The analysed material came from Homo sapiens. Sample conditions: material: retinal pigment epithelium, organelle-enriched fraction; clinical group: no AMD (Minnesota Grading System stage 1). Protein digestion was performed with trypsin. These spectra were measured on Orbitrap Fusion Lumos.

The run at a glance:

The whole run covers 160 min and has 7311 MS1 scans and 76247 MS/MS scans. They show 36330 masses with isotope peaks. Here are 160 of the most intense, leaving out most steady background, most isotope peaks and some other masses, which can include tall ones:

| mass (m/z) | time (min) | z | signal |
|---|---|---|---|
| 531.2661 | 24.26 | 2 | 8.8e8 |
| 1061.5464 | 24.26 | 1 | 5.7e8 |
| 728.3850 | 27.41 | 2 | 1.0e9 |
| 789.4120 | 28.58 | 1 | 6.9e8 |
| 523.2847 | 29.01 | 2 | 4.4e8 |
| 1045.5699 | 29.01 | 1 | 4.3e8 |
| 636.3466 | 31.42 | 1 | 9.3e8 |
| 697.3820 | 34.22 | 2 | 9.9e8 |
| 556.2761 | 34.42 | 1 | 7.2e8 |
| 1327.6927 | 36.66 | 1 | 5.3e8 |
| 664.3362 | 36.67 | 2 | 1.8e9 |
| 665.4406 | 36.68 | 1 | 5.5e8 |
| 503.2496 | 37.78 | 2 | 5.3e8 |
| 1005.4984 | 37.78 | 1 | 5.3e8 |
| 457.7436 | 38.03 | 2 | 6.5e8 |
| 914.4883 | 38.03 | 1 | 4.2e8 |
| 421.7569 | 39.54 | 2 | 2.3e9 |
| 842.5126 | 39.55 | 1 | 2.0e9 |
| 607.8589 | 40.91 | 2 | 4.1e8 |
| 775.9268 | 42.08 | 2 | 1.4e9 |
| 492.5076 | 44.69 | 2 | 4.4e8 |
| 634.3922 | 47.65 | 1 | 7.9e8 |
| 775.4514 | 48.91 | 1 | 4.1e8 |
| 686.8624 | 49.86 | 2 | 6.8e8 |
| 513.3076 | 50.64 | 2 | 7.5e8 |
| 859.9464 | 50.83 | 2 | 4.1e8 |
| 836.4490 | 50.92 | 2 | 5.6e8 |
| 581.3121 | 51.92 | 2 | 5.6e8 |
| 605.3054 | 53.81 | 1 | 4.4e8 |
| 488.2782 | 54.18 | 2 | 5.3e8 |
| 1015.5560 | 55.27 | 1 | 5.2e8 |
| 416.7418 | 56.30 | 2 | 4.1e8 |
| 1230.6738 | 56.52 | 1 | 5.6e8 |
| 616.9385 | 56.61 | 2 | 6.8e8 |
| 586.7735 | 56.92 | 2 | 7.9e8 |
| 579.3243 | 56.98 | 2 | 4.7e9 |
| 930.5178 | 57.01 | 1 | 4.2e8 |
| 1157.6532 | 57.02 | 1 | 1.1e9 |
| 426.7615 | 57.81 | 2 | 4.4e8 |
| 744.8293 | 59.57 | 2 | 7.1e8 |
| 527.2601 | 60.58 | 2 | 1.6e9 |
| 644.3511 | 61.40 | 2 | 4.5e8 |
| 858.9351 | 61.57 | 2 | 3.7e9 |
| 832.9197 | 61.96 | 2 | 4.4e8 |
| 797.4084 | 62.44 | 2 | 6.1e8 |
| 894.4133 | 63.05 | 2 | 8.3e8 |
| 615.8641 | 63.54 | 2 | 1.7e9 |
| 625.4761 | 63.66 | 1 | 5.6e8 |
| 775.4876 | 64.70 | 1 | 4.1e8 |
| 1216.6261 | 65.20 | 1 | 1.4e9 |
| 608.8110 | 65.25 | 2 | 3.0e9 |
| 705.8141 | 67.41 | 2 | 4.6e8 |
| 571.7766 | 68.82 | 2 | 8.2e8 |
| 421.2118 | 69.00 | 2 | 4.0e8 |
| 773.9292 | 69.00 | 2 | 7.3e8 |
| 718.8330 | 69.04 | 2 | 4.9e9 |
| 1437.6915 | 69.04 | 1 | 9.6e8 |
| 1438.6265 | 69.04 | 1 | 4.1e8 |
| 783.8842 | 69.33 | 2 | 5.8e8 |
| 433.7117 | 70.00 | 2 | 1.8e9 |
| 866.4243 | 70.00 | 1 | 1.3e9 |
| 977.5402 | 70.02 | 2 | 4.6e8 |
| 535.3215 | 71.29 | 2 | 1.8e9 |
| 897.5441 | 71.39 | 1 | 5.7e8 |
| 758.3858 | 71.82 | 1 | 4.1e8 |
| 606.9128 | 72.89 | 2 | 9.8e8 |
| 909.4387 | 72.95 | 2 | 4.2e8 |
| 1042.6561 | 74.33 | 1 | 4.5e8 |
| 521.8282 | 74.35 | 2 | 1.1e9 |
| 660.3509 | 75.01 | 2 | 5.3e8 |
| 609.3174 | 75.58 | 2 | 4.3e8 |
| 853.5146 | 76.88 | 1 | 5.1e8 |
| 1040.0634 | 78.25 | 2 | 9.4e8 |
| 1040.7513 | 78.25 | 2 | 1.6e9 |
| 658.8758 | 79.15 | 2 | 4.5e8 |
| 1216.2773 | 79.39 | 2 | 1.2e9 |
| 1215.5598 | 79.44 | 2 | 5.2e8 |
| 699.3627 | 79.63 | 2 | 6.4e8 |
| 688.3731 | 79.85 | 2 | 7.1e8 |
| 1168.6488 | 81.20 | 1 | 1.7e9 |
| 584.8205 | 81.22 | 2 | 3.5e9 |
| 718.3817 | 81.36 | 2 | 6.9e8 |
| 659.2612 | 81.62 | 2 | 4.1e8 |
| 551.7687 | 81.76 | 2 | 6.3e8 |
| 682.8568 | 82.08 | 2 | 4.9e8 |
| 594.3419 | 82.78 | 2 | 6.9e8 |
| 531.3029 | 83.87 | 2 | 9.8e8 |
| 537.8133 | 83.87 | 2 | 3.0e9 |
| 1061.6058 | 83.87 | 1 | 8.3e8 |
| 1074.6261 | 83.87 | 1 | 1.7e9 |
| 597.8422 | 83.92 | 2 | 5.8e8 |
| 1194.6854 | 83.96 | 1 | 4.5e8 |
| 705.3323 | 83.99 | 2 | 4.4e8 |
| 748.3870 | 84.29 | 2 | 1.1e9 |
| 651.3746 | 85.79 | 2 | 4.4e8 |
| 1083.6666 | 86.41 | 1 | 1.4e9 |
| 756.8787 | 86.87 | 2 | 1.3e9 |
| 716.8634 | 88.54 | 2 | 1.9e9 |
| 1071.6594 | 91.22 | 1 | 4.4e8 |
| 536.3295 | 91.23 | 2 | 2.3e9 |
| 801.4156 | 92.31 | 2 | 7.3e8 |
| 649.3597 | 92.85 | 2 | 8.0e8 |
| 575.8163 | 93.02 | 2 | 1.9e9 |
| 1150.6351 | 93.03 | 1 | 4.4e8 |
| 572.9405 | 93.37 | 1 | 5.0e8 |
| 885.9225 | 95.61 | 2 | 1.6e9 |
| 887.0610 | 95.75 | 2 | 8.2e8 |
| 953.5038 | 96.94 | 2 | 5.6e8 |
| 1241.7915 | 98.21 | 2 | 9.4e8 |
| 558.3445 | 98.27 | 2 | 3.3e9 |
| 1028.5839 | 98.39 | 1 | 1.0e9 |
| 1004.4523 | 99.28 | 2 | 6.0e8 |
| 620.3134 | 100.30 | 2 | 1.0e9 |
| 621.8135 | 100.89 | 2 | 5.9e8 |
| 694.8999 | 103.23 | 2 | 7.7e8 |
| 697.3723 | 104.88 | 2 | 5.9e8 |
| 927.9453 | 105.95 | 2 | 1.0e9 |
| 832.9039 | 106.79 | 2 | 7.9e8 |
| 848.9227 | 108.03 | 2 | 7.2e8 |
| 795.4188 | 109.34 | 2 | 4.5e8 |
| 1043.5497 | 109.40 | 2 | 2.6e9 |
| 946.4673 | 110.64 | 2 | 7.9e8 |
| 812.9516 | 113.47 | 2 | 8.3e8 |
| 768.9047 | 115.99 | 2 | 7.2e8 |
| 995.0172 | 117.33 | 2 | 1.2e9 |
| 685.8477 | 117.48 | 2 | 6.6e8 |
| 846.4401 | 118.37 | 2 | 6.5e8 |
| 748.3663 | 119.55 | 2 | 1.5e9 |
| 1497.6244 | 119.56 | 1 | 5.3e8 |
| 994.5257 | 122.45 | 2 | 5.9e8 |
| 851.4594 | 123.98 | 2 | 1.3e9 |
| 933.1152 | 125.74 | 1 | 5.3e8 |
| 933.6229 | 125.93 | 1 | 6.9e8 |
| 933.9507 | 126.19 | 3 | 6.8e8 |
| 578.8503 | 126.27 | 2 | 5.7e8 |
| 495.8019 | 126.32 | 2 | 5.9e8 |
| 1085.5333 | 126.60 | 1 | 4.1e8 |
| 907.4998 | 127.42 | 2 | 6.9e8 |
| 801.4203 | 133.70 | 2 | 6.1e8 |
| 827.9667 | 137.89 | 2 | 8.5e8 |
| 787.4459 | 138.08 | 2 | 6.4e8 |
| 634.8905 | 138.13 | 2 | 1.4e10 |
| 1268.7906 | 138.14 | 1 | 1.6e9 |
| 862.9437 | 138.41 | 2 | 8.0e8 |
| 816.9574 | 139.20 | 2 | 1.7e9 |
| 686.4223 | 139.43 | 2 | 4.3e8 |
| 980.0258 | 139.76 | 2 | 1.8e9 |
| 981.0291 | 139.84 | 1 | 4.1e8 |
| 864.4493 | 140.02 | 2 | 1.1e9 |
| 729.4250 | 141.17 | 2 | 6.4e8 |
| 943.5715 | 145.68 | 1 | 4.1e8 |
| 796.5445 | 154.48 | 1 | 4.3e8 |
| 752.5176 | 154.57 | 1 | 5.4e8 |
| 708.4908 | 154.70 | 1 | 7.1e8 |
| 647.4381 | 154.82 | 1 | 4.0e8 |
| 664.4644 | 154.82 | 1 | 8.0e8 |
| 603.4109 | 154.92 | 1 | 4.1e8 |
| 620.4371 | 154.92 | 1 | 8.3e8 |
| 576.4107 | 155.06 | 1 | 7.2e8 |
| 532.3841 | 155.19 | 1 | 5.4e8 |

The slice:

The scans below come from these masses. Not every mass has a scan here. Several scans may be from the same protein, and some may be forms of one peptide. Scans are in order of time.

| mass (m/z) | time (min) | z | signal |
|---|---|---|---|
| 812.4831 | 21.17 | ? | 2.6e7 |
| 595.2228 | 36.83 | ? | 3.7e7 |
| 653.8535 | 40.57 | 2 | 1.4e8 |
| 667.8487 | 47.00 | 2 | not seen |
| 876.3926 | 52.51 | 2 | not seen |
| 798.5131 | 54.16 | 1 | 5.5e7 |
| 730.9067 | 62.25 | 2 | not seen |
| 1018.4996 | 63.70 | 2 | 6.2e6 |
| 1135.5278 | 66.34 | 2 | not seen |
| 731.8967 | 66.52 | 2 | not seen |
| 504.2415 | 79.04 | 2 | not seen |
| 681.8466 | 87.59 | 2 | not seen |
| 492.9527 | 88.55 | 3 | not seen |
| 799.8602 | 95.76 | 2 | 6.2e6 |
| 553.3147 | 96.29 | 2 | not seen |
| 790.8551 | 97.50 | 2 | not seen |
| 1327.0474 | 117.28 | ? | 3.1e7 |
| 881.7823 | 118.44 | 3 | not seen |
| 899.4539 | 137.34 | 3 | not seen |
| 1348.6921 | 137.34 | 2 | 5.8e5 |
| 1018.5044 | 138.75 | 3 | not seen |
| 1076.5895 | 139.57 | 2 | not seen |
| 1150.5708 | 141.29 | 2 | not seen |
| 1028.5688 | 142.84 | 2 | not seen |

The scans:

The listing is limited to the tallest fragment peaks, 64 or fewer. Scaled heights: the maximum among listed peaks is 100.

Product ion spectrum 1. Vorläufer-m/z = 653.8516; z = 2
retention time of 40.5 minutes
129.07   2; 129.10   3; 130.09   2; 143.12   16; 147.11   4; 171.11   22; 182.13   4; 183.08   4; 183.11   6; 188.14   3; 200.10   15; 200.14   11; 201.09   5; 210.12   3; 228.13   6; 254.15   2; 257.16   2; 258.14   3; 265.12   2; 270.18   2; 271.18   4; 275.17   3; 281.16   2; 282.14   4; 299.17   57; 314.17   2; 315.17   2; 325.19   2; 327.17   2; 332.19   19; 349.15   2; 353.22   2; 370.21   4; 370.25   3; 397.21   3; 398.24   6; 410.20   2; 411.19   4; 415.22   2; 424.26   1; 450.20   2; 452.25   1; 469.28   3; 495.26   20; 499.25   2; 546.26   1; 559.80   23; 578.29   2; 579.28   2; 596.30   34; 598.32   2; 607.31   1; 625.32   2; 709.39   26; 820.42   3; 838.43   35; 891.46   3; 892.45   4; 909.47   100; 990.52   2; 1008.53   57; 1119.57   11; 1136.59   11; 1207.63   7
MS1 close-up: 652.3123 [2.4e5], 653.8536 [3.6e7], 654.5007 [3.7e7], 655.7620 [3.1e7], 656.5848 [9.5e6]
Annotated peaks: y1-H2O at 129.10, y1-NH3 at 130.09, a2 at 143.12, y1 at 147.11, b2 at 171.11, internal AE-H2O at 183.08, internal AQ at 200.10, internal QV-CO at 200.14, internal AE at 201.09, internal QV at 228.13, y2-H2O at 257.16, y2-NH3 at 258.14, internal TY at 265.12, a3 at 271.18, y2 at 275.17, b3-H2O at 281.16, b3-NH3 at 282.14, b3 at 299.17, internal AEI at 314.17, y3-NH3 at 315.17, y3 at 332.19, internal YGQ at 349.15, internal AQVA at 370.21, a4 at 370.25, b4 at 398.24, internal AEIT at 415.22, internal TYGQ at 450.20, b5-NH3 at 452.25, b5 at 469.28, y4 at 495.26, y10-H2O++ at 559.80, y5-H2O at 578.29, y5-NH3 at 579.28, y5 at 596.30, b6 at 598.32, y6 at 709.39, y7-H2O at 820.42, y7 at 838.43, y8-H2O at 891.46, y8-NH3 at 892.45, y8 at 909.47, y9-H2O at 990.52, y9 at 1008.53, y10-NH3 at 1119.57, y10 at 1136.59, y11 at 1207.63
Peptide: VAQVAEITYGQK
Probability: 99%
From: Erlin-2 (ERLIN2, O94905)

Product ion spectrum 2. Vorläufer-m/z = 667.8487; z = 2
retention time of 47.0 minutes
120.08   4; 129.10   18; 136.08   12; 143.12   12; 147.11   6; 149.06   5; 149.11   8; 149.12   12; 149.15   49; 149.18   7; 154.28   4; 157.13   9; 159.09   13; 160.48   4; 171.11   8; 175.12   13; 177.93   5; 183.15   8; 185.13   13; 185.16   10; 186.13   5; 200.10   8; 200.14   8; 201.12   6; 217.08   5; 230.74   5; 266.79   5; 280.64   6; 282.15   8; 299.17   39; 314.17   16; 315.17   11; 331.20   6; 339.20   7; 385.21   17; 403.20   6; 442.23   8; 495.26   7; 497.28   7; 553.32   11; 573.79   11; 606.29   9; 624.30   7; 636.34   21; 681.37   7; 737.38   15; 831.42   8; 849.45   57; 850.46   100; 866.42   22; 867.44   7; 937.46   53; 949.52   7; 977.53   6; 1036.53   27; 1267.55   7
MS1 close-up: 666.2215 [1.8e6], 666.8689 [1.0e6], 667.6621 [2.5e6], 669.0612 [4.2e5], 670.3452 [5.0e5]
Compared with scan 1, the neutral mass is about 27.99 Da heavier. Recurring here: that scan's b2, b3, y1 and y4. Shifted by that mass: scan 1's y5 to 624.30, y6 to 737.38, y7 to 866.42, y8 to 937.46, y9 to 1036.53.
Annotated peaks: y1-H2O at 129.10, immonium Y at 136.08, a2 at 143.12, y1 at 147.11, b2 at 171.11, b3-NH3 at 282.15, b3 at 299.17, internal AEI at 314.17, y3-NH3 at 315.17, y4 at 495.26, y10-H2O++ at 573.79, y5-H2O at 606.29, y5 at 624.30, y6 at 737.38, y7 at 866.42, y8 at 937.46, y9 at 1036.53
Peptide: VAQVAEIT[+27.9949]YGQK
Probability: 90%
From: Erlin-2 (ERLIN2, O94905)

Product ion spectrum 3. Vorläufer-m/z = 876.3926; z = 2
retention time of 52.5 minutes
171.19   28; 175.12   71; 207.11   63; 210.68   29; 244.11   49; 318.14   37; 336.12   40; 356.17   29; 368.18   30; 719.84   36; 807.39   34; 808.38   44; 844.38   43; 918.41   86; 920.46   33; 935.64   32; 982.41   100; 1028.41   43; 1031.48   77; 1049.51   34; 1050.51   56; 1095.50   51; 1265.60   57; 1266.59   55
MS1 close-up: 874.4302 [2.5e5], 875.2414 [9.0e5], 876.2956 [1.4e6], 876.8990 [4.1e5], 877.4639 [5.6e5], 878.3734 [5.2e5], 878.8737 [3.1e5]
Annotated peaks: y1 at 175.12, b2 at 244.11, y8-CH4SO at 918.41, y8 at 982.41, y9 at 1095.50, y11 at 1265.60
Peptide: GWDQGLLGM[+15.9949]C[+57.0215]EGEKR
Probability: 90%
From: Peptidyl-prolyl cis-trans isomerase FKBP2 (FKBP2, P26885)

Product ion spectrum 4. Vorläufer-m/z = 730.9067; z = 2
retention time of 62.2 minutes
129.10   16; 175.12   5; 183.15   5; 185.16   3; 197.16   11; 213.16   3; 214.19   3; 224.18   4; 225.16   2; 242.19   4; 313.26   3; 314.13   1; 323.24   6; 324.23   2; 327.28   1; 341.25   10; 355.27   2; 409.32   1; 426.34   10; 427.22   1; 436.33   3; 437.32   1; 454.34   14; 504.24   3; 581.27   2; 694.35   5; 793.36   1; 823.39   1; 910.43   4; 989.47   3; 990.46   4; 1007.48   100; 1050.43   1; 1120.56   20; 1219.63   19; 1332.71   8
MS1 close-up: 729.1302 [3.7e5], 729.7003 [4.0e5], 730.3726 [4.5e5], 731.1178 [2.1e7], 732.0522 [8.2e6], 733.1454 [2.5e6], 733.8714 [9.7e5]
Annotated peaks: y1 at 175.12, internal LV-CO at 185.16, internal LV at 213.16, a2 at 214.19, b2-H2O at 224.18, b2-NH3 at 225.16, b2 at 242.19, a3 at 313.26, internal PSE at 314.13, b3-H2O at 323.24, b3-NH3 at 324.23, b3 at 341.25, a4 at 426.34, internal IPSE at 427.22, b4-H2O at 436.33, b4-NH3 at 437.32, b4 at 454.34, y9++ at 504.24, y5 at 581.27, y6 at 694.35, y7 at 823.39, y8 at 910.43, y9-H2O at 989.47, y9-NH3 at 990.46, y9 at 1007.48, y10 at 1120.56, y11 at 1219.63, y12 at 1332.71
Peptide: KLVIPSELGYGER
Probability: 99%
From: Peptidyl-prolyl cis-trans isomerase FKBP2 (FKBP2, P26885)

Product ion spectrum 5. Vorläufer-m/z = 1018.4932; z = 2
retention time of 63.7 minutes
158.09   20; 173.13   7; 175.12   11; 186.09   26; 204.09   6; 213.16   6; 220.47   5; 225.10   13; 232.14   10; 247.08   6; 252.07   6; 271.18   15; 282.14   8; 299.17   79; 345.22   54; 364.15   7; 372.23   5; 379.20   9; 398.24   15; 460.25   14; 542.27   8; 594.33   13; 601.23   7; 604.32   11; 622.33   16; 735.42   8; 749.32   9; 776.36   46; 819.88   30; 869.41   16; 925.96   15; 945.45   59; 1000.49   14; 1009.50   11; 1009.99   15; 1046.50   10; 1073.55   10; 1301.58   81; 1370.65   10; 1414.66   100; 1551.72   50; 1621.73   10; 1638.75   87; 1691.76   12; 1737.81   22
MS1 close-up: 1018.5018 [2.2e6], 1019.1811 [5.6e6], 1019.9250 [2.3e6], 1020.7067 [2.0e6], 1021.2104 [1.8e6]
Annotated peaks: a2 at 158.09, y1 at 175.12, b2 at 186.09, internal LV at 213.16, internal SH at 225.10, y2 at 232.14, a3 at 271.18, b3-NH3 at 282.14, b3 at 299.17, y3 at 345.22, b4 at 398.24, y4 at 460.25, a6 at 594.33, internal PVC[+57.0215]ED at 601.23, b6-H2O at 604.32, b6 at 622.33, b7 at 735.42, y6 at 749.32, y14++ at 776.36, y15++ at 819.88, y16++ at 869.41, y17++ at 925.96, y8 at 945.45, precursor-H2O++ at 1009.50, precursor-NH3++ at 1009.99, y9 at 1046.50, b11-H2O at 1073.55, y12 at 1301.58, y13 at 1414.66, y14 at 1551.72, y15-NH3 at 1621.73, y15 at 1638.75, b16 at 1691.76, y16 at 1737.81
Peptide: NALVSHLD[-18.0106]GTTPVC[+57.0215]EDIGR
Probability: 60%
Lower-ranked matches: NALVSHLDGT[-18.0106]TPVC[+57.0215]EDIGR, probability 25%
The site of the modification is ambiguous.
From: Cytochrome b-c1 complex subunit 1, mitochondrial (UQCRC1, P31930)

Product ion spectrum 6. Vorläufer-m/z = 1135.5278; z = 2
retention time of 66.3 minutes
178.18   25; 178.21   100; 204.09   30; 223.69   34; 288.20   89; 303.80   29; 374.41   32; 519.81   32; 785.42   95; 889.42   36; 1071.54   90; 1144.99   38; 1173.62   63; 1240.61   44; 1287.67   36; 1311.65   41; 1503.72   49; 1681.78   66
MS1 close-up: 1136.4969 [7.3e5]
Annotated peaks: y2 at 288.20, y7 at 785.42, y10 at 1173.62, y11 at 1287.67, y13 at 1503.72
Peptide: GDFFYHSENPKYPEVGDLR
Probability: 90%
From: Transmembrane protein 43 (TMEM43, Q9BTV4)

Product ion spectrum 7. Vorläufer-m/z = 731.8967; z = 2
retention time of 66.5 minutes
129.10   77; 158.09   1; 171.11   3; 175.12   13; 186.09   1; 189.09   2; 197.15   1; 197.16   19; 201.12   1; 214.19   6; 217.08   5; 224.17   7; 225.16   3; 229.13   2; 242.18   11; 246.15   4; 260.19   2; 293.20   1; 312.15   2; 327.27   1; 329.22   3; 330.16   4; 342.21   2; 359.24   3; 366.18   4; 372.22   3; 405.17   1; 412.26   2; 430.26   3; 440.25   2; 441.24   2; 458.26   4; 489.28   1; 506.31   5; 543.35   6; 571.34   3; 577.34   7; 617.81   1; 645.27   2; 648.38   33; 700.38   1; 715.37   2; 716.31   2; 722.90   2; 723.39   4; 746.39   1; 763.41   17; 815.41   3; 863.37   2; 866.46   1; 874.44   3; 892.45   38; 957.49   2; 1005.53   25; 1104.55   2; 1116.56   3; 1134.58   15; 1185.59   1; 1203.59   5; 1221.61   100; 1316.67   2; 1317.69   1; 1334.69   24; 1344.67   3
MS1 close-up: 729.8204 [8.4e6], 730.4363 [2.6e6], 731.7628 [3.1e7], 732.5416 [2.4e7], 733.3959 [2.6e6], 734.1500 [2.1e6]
Annotated peaks: y1-NH3 at 158.09, y1 at 175.12, internal SE-CO at 189.09, internal IS at 201.12, a2 at 214.19, internal SE at 217.08, b2-H2O at 224.17, b2-NH3 at 225.16, y2-NH3 at 229.13, b2 at 242.18, y2 at 246.15, internal ISE-H2O at 312.15, b3 at 329.22, internal ISE at 330.16, y3-NH3 at 342.21, y3 at 359.24, a4 at 430.26, b4-H2O at 440.25, b4-NH3 at 441.24, b4 at 458.26, y4-NH3 at 489.28, y4 at 506.31, a5 at 543.35, b5 at 571.34, y5 at 577.34, y6 at 648.38, b6 at 700.38, precursor-H2O++ at 722.90, precursor-NH3++ at 723.39, y7 at 763.41, b7 at 815.41, y8-H2O at 874.44, y8 at 892.45, b9 at 957.49, y9 at 1005.53, b10 at 1104.55, y10-H2O at 1116.56, y10 at 1134.58, y11-H2O at 1203.59, y11 at 1221.61, y12 at 1334.69
Peptide: KISEIEDAAFLAR
Probability: 99%
From: Erlin-2 (ERLIN2, O94905)

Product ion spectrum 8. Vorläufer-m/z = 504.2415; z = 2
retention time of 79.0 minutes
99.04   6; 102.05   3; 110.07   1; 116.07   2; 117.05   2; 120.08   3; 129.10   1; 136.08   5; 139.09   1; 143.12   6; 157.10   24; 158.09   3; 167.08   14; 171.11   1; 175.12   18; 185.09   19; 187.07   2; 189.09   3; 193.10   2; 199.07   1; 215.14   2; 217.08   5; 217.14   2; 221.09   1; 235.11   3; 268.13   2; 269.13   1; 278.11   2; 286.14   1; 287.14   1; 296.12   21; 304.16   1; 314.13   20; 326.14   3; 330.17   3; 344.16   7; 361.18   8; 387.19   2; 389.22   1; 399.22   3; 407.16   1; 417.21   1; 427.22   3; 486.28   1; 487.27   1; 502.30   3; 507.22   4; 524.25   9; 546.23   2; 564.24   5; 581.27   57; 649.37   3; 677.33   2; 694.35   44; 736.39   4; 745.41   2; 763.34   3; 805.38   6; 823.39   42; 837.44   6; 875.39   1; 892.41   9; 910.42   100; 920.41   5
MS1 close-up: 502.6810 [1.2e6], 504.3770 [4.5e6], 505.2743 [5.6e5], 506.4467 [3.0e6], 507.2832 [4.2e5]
Against scan 4, the neutral mass is about 453.33 Da lighter. The peaks in common include scan 4's y1, y5, y6, y7 and y8.
Annotated peaks: immonium E at 102.05, immonium Y at 136.08, internal LG-CO at 143.12, a2 at 157.10, y1-NH3 at 158.09, b2-H2O at 167.08, internal LG at 171.11, y1 at 175.12, b2 at 185.09, internal GE at 187.07, internal SE-CO at 189.09, internal GY-CO at 193.10, internal SE-H2O at 199.07, internal SE at 217.08, internal GY at 221.09, internal GYG at 278.11, a3 at 286.14, y2-NH3 at 287.14, b3-H2O at 296.12, y2 at 304.16, b3 at 314.13, internal SEL at 330.17, y3-NH3 at 344.16, y3 at 361.18, internal SELG at 387.19, a4 at 399.22, internal GYGE at 407.16, b4 at 427.22, y4-NH3 at 507.22, y4 at 524.25, y5-NH3 at 564.24, y5 at 581.27, y6-NH3 at 677.33, y6 at 694.35, y7-H2O at 805.38, y7 at 823.39, y8-H2O at 892.41, y8 at 910.42
Peptide: PSELGYGER
Probability: 99%
From: Peptidyl-prolyl cis-trans isomerase FKBP2 (FKBP2, P26885)

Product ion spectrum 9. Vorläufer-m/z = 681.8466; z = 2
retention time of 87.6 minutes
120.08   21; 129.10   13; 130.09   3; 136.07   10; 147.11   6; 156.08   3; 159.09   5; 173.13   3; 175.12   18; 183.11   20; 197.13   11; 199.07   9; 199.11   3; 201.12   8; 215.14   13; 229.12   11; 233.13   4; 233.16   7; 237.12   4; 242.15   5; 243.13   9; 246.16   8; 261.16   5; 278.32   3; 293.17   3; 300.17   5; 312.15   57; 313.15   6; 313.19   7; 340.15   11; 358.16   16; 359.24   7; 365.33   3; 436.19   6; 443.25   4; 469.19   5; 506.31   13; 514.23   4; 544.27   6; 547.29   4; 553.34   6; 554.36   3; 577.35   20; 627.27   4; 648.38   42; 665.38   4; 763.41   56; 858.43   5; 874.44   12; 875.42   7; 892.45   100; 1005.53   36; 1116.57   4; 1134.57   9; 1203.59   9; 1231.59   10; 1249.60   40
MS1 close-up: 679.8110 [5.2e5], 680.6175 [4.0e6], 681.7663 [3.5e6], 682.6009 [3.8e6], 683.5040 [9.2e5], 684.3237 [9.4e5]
Relative to scan 7, this peptide measures about 100.10 Da lighter. Shared peaks include that scan's y3, y4, y5, y6, y7, y8, y9 and y10. Shifted by that mass: that scan's b3 to 229.12 (b2 here), b4 to 358.16 (b3 here).
Annotated peaks: immonium F at 120.08, y1 at 175.12, a2 at 201.12, internal EI-CO at 215.14, b2 at 229.12, internal FL-CO at 233.16, internal EI at 243.13, y2 at 246.16, internal FL at 261.16, b3-H2O at 340.15, b3 at 358.16, y3 at 359.24, y4 at 506.31, y5 at 577.35, y6 at 648.38, y7 at 763.41, y8-H2O at 874.44, y8-NH3 at 875.42, y8 at 892.45, y9 at 1005.53, y10-H2O at 1116.57, y10 at 1134.57, y11-H2O at 1231.59, y11 at 1249.60
Peptide: IS[+27.9949]EIEDAAFLAR
Probability: 90%
From: Erlin-2 (ERLIN2, O94905) (or a close relative)

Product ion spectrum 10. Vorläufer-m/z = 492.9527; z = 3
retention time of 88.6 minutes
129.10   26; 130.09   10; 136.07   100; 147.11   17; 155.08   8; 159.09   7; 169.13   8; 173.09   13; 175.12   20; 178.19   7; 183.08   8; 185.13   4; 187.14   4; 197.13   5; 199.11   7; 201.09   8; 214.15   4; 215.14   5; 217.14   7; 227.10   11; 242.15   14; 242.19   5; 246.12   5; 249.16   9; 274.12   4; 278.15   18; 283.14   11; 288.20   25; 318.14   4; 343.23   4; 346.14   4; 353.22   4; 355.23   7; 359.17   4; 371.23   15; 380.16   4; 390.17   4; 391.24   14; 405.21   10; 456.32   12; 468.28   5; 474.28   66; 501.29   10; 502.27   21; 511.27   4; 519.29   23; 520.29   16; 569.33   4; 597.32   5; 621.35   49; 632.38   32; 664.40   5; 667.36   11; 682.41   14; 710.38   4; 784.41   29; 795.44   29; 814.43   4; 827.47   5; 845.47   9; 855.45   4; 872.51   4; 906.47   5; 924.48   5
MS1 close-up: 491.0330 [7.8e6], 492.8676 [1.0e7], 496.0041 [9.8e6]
Annotated peaks: y1-H2O at 129.10, y1-NH3 at 130.09, immonium Y at 136.07, y1 at 147.11, b3-H2O++ at 169.13, internal LT-CO at 187.14, internal LT-H2O at 197.13, internal TP at 199.11, internal LQ-CO at 214.15, internal LT at 215.14, internal PE at 227.10, internal LQ at 242.15, b2 at 242.19, y2 at 278.15, internal KLT at 343.23, internal LQL at 355.23, internal PEY at 390.17, y3 at 391.24, internal YLQ at 405.21, b4 at 456.32, y4-H2O at 501.29, y4-NH3 at 502.27, y8++ at 511.27, y4 at 519.29, y5 at 632.38, b6-H2O at 664.40, b6 at 682.41, y6 at 795.44, b7-H2O at 827.47, b7 at 845.47, y7-H2O at 906.47, y7 at 924.48
Peptide: LKLTPEYLQLMK
Probability: 99%
From: Erlin-2 (ERLIN2, O94905)
Further peaks fit a co-eluting peptide: EAYFWLR (2+, m/z 492.75): y1 at 175.12, b2 at 201.09, y2 at 288.20, y3 at 474.28, y4 at 621.35, y5 at 784.41, y6 at 855.45

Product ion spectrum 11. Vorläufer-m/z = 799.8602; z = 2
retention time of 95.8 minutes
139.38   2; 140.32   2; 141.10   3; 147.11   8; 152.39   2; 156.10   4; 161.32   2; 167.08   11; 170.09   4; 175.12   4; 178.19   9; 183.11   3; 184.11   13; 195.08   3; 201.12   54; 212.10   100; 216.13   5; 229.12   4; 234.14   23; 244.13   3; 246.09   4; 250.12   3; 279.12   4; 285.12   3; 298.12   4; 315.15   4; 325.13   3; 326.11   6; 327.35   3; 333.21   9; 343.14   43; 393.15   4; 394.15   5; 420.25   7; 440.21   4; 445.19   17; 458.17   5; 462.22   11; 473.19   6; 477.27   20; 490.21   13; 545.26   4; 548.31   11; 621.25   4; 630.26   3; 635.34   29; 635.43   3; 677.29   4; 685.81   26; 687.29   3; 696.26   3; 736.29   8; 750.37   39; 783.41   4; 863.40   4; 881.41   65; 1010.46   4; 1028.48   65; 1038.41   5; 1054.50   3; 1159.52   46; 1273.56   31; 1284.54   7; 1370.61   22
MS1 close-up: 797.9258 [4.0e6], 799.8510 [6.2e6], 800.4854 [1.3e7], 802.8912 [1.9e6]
Annotated peaks: y1 at 147.11, internal PN-CO at 184.11, a2 at 201.12, internal PN at 212.10, y2-H2O at 216.13, b2 at 229.12, y2 at 234.14, internal GSV at 244.13, internal NM at 246.09, internal MF at 279.12, y3 at 333.21, internal PNM at 343.14, internal FMD at 394.15, y4 at 420.25, y5 at 477.27, internal PNMF at 490.21, y6 at 548.31, internal PNMFM at 621.25, y7 at 635.34, y13-NH3++ at 677.29, y13++ at 685.81, y8 at 750.37, y9-H2O at 863.40, y9 at 881.41, y10-H2O at 1010.46, y10 at 1028.48, y11 at 1159.52, y12 at 1273.56, y13 at 1370.61
Peptide: DIPNMFMDSAGSVSK
Probability: 99%
From: Erlin-2 (ERLIN2, O94905)

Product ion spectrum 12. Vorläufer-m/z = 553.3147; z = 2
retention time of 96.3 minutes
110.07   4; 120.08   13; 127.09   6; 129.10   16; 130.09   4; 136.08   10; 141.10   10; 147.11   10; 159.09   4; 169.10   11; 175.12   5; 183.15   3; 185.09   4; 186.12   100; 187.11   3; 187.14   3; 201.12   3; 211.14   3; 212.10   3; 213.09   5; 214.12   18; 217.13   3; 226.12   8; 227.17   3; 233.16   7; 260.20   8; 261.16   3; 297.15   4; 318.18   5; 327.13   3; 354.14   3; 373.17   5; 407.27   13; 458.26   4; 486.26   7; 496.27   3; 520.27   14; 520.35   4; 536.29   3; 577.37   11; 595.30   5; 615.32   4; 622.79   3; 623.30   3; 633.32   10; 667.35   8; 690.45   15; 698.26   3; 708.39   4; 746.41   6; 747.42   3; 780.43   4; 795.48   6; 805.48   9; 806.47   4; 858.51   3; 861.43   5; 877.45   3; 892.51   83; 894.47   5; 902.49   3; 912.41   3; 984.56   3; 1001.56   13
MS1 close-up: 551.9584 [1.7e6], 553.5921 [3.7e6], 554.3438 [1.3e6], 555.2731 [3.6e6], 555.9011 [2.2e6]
Annotated peaks: immonium F at 120.08, y1-H2O at 129.10, y1-NH3 at 130.09, y1 at 147.11, internal VS-H2O at 169.10, a2 at 186.12, internal VS at 187.11, b2 at 214.12, internal LF-CO at 233.16, y2 at 260.20, internal LF at 261.16, internal GLF at 318.18, internal SDLG at 373.17, y3 at 407.27, y4 at 520.35, y5 at 577.37, y6 at 690.45, y7 at 805.48, y8 at 892.51
Peptide: NVSDLGLFIK
Probability: 99%
From: 1-phosphatidylinositol 4,5-bisphosphate phosphodiesterase epsilon-1 (PLCE1, Q9P212)

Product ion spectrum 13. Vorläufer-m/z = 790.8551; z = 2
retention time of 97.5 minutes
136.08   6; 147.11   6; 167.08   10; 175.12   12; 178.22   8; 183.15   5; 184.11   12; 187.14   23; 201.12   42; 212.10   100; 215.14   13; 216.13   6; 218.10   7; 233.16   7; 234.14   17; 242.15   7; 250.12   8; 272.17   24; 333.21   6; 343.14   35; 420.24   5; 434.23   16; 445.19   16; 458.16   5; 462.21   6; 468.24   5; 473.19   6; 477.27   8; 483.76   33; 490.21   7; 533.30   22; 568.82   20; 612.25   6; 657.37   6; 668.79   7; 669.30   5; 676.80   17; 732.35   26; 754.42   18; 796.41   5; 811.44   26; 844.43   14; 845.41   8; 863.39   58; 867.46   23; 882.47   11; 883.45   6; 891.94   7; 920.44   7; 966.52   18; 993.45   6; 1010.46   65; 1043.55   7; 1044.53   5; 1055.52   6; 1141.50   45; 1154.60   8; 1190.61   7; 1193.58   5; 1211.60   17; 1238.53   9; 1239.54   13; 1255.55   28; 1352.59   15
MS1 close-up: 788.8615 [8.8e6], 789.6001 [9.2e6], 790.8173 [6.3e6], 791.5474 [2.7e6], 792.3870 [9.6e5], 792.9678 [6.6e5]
Compared with scan 11, the neutral mass is about 18.01 Da lighter. Recurring here: scan 11's y1, y2, y3, y4 and y5. Shifted by that mass: that scan's y8 to 732.35, y9 to 863.39, y10 to 1010.46, y11 to 1141.50, y12 to 1255.55.
Annotated peaks: y1 at 147.11, a2 at 201.12, y2-H2O at 216.13, y2 at 234.14, y3 at 333.21, internal PNM at 343.14, y4 at 420.24, y5 at 477.27, internal PNMF at 490.21, y13++ at 676.80, y8 at 732.35, y9 at 863.39, y10 at 1010.46, y11 at 1141.50, y12-NH3 at 1238.53, y12 at 1255.55, y13 at 1352.59
Peptide: DIPNMFMD[-18.0106]SAGSVSK
Probability: 70%
Lower-ranked matches: DIPNMFMDS[-18.0106]AGSVSK, probability 20%
The site of the modification is ambiguous.
From: Erlin-2 (ERLIN2, O94905)

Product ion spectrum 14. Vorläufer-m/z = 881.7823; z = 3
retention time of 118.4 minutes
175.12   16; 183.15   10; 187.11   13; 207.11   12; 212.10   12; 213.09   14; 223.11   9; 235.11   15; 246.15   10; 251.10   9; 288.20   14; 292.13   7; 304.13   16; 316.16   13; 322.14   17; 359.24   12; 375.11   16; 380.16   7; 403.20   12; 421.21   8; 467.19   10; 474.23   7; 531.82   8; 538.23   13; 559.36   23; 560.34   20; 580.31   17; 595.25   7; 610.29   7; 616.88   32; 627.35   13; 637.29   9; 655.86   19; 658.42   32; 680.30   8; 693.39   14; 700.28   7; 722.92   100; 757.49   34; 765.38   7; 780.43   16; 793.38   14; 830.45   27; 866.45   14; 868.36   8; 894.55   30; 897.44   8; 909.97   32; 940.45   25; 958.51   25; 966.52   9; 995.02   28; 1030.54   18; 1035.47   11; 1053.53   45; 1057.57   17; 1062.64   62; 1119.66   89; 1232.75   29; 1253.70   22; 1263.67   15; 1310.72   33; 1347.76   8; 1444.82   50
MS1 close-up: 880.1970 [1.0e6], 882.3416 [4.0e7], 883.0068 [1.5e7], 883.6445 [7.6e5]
Annotated peaks: y1 at 175.12, b2 at 187.11, internal SF-CO at 207.11, internal DP at 213.09, internal SY-CO at 223.11, internal SF at 235.11, y2 at 246.15, internal SY at 251.10, internal YAG at 292.13, internal SFS-H2O at 304.13, b3-H2O at 316.16, internal SFS at 322.14, y3 at 359.24, internal SGDD at 375.11, b4-H2O at 403.20, b4 at 421.21, y10++ at 531.82, y5 at 559.36, y11++ at 560.34, y12++ at 616.88, b6-H2O at 637.29, y6 at 658.42, y14++ at 722.92, y7 at 757.49, y15++ at 780.43, y17++ at 866.45, y8 at 894.55, y18++ at 909.97, y19++ at 966.52, y20++ at 995.02, y21++ at 1030.54, y10 at 1062.64, y11 at 1119.66, y12 at 1232.75, y13 at 1347.76, y14 at 1444.82
Peptide: VSFSYAGLSGDDPDLGPAHVVTVIAR
Probability: 99%
From: Transmembrane protein 43 (TMEM43, Q9BTV4)

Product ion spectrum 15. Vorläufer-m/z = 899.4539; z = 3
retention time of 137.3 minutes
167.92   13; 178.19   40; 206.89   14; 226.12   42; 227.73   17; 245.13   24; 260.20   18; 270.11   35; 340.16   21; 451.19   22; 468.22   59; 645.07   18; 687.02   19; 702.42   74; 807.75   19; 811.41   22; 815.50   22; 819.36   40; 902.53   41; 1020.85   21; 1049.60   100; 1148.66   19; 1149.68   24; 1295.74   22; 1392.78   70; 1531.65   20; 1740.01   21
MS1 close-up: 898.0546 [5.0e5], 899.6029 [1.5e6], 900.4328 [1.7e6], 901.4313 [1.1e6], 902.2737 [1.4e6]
Annotated peaks: internal PQ at 226.12, internal PF at 245.13, y2 at 260.20, b3-H2O at 270.11, internal PQN at 340.16, internal PQNQ at 468.22, y7 at 702.42, y8 at 815.50, b8-H2O at 819.36, y9 at 902.53, y10 at 1049.60, y11 at 1148.66, y11 M+1 at 1149.68, y12 at 1295.74, y13 at 1392.78, b14-NH3 at 1531.65
Peptide: GTEFDSSLPQNQPFVFSLGTGQVIK
Probability: 90%
From: Peptidyl-prolyl cis-trans isomerase FKBP2 (FKBP2, P26885)

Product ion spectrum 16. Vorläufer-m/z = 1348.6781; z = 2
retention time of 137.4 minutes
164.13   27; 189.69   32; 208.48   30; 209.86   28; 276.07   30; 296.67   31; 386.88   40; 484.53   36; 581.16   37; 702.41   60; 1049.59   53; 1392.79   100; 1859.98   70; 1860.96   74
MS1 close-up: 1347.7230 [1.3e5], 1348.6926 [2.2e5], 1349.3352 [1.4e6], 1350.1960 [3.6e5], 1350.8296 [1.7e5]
The same neutral mass as scan 15, at another charge and at about the same time. The peaks in common include scan 15's y7, y10 and y13.
Annotated peaks: y7 at 702.41, y10 at 1049.59, y13 at 1392.79, y17 at 1859.98
Peptide: GTEFDSSLPQNQPFVFSLGTGQVIK
Probability: 60%
From: Peptidyl-prolyl cis-trans isomerase FKBP2 (FKBP2, P26885), if the peptide is right

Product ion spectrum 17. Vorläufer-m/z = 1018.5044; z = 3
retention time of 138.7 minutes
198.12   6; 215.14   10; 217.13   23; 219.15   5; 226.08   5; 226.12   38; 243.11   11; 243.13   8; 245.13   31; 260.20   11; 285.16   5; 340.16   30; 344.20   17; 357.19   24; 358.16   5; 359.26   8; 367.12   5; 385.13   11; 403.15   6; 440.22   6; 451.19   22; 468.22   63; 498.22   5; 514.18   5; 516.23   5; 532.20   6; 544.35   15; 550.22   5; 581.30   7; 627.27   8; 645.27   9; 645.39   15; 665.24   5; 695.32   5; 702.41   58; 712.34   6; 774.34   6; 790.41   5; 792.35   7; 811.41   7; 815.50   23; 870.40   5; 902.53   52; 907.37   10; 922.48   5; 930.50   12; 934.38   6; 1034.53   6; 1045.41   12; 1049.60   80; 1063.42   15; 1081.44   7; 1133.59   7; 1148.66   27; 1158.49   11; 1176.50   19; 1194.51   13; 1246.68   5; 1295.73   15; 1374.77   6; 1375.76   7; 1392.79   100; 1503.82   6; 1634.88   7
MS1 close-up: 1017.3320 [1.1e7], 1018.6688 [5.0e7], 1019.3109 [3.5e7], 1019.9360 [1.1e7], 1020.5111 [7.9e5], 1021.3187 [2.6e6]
Relative to scan 15, this peptide measures about 357.15 Da heavier. Shared peaks include that scan's y2, y7, y8, y9, y10, y11, y12 and y13.
Annotated peaks: internal PQ-CO at 198.12, a2 at 215.14, internal PF-CO at 217.13, internal PQ at 226.12, internal QN at 243.11, b2 at 243.13, internal PF at 245.13, y2 at 260.20, internal GQV at 285.16, internal PQN at 340.16, internal PFV at 344.20, b3 at 358.16, y3 at 359.26, internal EDGT at 403.15, internal PQNQ at 468.22, b5-H2O at 498.22, b5 at 516.23, y5 at 544.35, b6-H2O at 627.27, b6 at 645.27, y6 at 645.39, y7 at 702.41, internal PQNQPF at 712.34, b7 at 792.35, y8 at 815.50, y9 at 902.53, b8 at 907.37, y17++ at 930.50, y10 at 1049.60, b10-H2O at 1063.42, b10 at 1081.44, y11 at 1148.66, b11-H2O at 1176.50, b11 at 1194.51, y12 at 1295.73, y13-H2O at 1374.77, y13-NH3 at 1375.76, y13 at 1392.79, y14-NH3 at 1503.82, y15 at 1634.88
Peptide: LEDGTEFDSSLPQNQPFVFSLGTGQVIK
Probability: 99%
From: Peptidyl-prolyl cis-trans isomerase FKBP2 (FKBP2, P26885)

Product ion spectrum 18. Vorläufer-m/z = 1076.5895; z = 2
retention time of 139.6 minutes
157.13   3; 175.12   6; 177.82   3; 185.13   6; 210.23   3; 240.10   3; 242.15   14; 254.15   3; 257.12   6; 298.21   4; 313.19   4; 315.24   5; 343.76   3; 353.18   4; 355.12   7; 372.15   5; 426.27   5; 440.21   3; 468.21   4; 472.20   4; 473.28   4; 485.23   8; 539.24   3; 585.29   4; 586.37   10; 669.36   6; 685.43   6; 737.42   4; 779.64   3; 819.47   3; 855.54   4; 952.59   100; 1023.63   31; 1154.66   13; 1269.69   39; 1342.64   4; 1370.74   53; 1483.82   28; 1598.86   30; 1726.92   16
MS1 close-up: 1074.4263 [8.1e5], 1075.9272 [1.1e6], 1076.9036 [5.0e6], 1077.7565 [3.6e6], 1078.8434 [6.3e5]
Annotated peaks: a2 at 157.13, y1 at 175.12, b2 at 185.13, internal LQ at 242.15, internal QQ at 257.12, b3 at 298.21, internal ALQ at 313.19, internal QQD at 372.15, b4 at 426.27, y4 at 473.28, internal LQQD at 485.23, y5 at 586.37, b6 at 669.36, y6 at 685.43, y8 at 855.54, y9 at 952.59, y10 at 1023.63, y11 at 1154.66, y12 at 1269.69, y13 at 1370.74, y14 at 1483.82, y15 at 1598.86, y16 at 1726.92
Peptide: LALQQDLTS[+27.9949]MAPGLVIQAVR
Probability: 90%
From: Erlin-2 (ERLIN2, O94905)

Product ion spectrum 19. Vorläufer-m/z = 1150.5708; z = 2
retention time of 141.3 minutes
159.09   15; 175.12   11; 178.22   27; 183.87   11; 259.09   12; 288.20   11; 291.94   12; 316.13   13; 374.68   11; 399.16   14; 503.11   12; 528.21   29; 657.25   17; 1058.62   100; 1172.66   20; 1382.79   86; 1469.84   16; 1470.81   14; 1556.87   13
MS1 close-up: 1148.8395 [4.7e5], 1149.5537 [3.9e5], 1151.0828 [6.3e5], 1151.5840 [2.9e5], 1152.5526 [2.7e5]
Annotated peaks: immonium W at 159.09, y1 at 175.12, internal EE at 259.09, y2 at 288.20, internal WE at 316.13, b3 at 399.16, b4 at 528.21, b5 at 657.25, y10 at 1058.62, y11 at 1172.66, y13 at 1382.79, y14 at 1469.84, y15 at 1556.87
Peptide: [-17.0265]-QTWEESSSPLNPTTSLSAIIR
Probability: 99%
From: 1-phosphatidylinositol 4,5-bisphosphate phosphodiesterase epsilon-1 (PLCE1, Q9P212)

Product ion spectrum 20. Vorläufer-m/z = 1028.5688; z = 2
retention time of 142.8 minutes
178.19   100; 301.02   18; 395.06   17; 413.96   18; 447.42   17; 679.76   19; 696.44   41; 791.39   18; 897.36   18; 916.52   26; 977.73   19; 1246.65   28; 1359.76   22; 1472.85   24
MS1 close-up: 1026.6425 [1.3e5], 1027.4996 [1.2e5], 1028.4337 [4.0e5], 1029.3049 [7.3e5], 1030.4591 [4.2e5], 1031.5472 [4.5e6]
Annotated peaks: y6 at 696.44, b11 at 1246.65, y13 at 1472.85
Peptide: KQDPNAPPQNRIPLPELK selected as M+1
Probability: 35%
From: Transcription initiation factor TFIID subunit 5 (TAF5, Q15542), if the peptide is right

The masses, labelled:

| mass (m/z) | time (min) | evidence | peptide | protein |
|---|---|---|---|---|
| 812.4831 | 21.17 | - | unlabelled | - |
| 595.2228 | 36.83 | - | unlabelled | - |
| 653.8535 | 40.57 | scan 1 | VAQVAEITYGQK | ERLIN2 |
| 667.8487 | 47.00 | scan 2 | VAQVAEIT[+27.9949]YGQK | ERLIN2 |
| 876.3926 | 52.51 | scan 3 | GWDQGLLGM[+15.9949]C[+57.0215]EGEKR | FKBP2 |
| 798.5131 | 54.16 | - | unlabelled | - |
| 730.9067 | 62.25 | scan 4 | KLVIPSELGYGER | FKBP2 |
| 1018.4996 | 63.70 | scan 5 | NALVSHLD[-18.0106]GTTPVC[+57.0215]EDIGR (site uncertain) | UQCRC1 |
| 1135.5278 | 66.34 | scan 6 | GDFFYHSENPKYPEVGDLR | TMEM43 |
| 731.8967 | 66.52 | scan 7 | KISEIEDAAFLAR | ERLIN2 |
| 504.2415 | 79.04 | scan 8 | PSELGYGER | FKBP2 |
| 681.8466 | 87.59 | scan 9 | IS[+27.9949]EIEDAAFLAR | ERLIN2 (or a close relative) |
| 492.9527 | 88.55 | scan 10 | LKLTPEYLQLMK | ERLIN2 |
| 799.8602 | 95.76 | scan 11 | DIPNMFMDSAGSVSK | ERLIN2 |
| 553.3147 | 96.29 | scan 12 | NVSDLGLFIK | PLCE1 |
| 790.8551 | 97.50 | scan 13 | DIPNMFMD[-18.0106]SAGSVSK (site uncertain) | ERLIN2 |
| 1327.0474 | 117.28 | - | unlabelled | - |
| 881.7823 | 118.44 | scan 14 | VSFSYAGLSGDDPDLGPAHVVTVIAR | TMEM43 |
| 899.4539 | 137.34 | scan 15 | GTEFDSSLPQNQPFVFSLGTGQVIK | FKBP2 |
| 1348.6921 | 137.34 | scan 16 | GTEFDSSLPQNQPFVFSLGTGQVIK (uncertain) | FKBP2, if the peptide is right |
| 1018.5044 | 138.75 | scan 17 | LEDGTEFDSSLPQNQPFVFSLGTGQVIK | FKBP2 |
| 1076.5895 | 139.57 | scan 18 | LALQQDLTS[+27.9949]MAPGLVIQAVR | ERLIN2 |
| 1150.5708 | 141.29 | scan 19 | [-17.0265]-QTWEESSSPLNPTTSLSAIIR | PLCE1 |
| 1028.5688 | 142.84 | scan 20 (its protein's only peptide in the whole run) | KQDPNAPPQNRIPLPELK selected as M+1 (only a guess) | TAF5, if the peptide is right (rests on one peptide) |

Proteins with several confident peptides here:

- Scans 1, 2, 7, 9, 10, 11, 13 and 18: 6 peptides of Erlin-2 (ERLIN2, O94905). These scans cover residues 150-169, 221-232, 241-253, 274-285 and 300-314 of its 339 residues. 1 of the peptides could also come from a close relative.
- Scans 3, 4, 8, 15 and 17: 5 peptides of Peptidyl-prolyl cis-trans isomerase FKBP2 (FKBP2, P26885). These scans cover residues 60-115 of its 142 residues. Scan 16 may belong here too.
- Scans 6 and 14: 2 peptides of Transmembrane protein 43 (TMEM43, Q9BTV4). These scans cover residues 222-266 of its 400 residues.
- Scans 12 and 19: 2 peptides of 1-phosphatidylinositol 4,5-bisphosphate phosphodiesterase epsilon-1 (PLCE1, Q9P212). These scans cover residues 1277-1286 and 1730-1750 of its 2302 residues.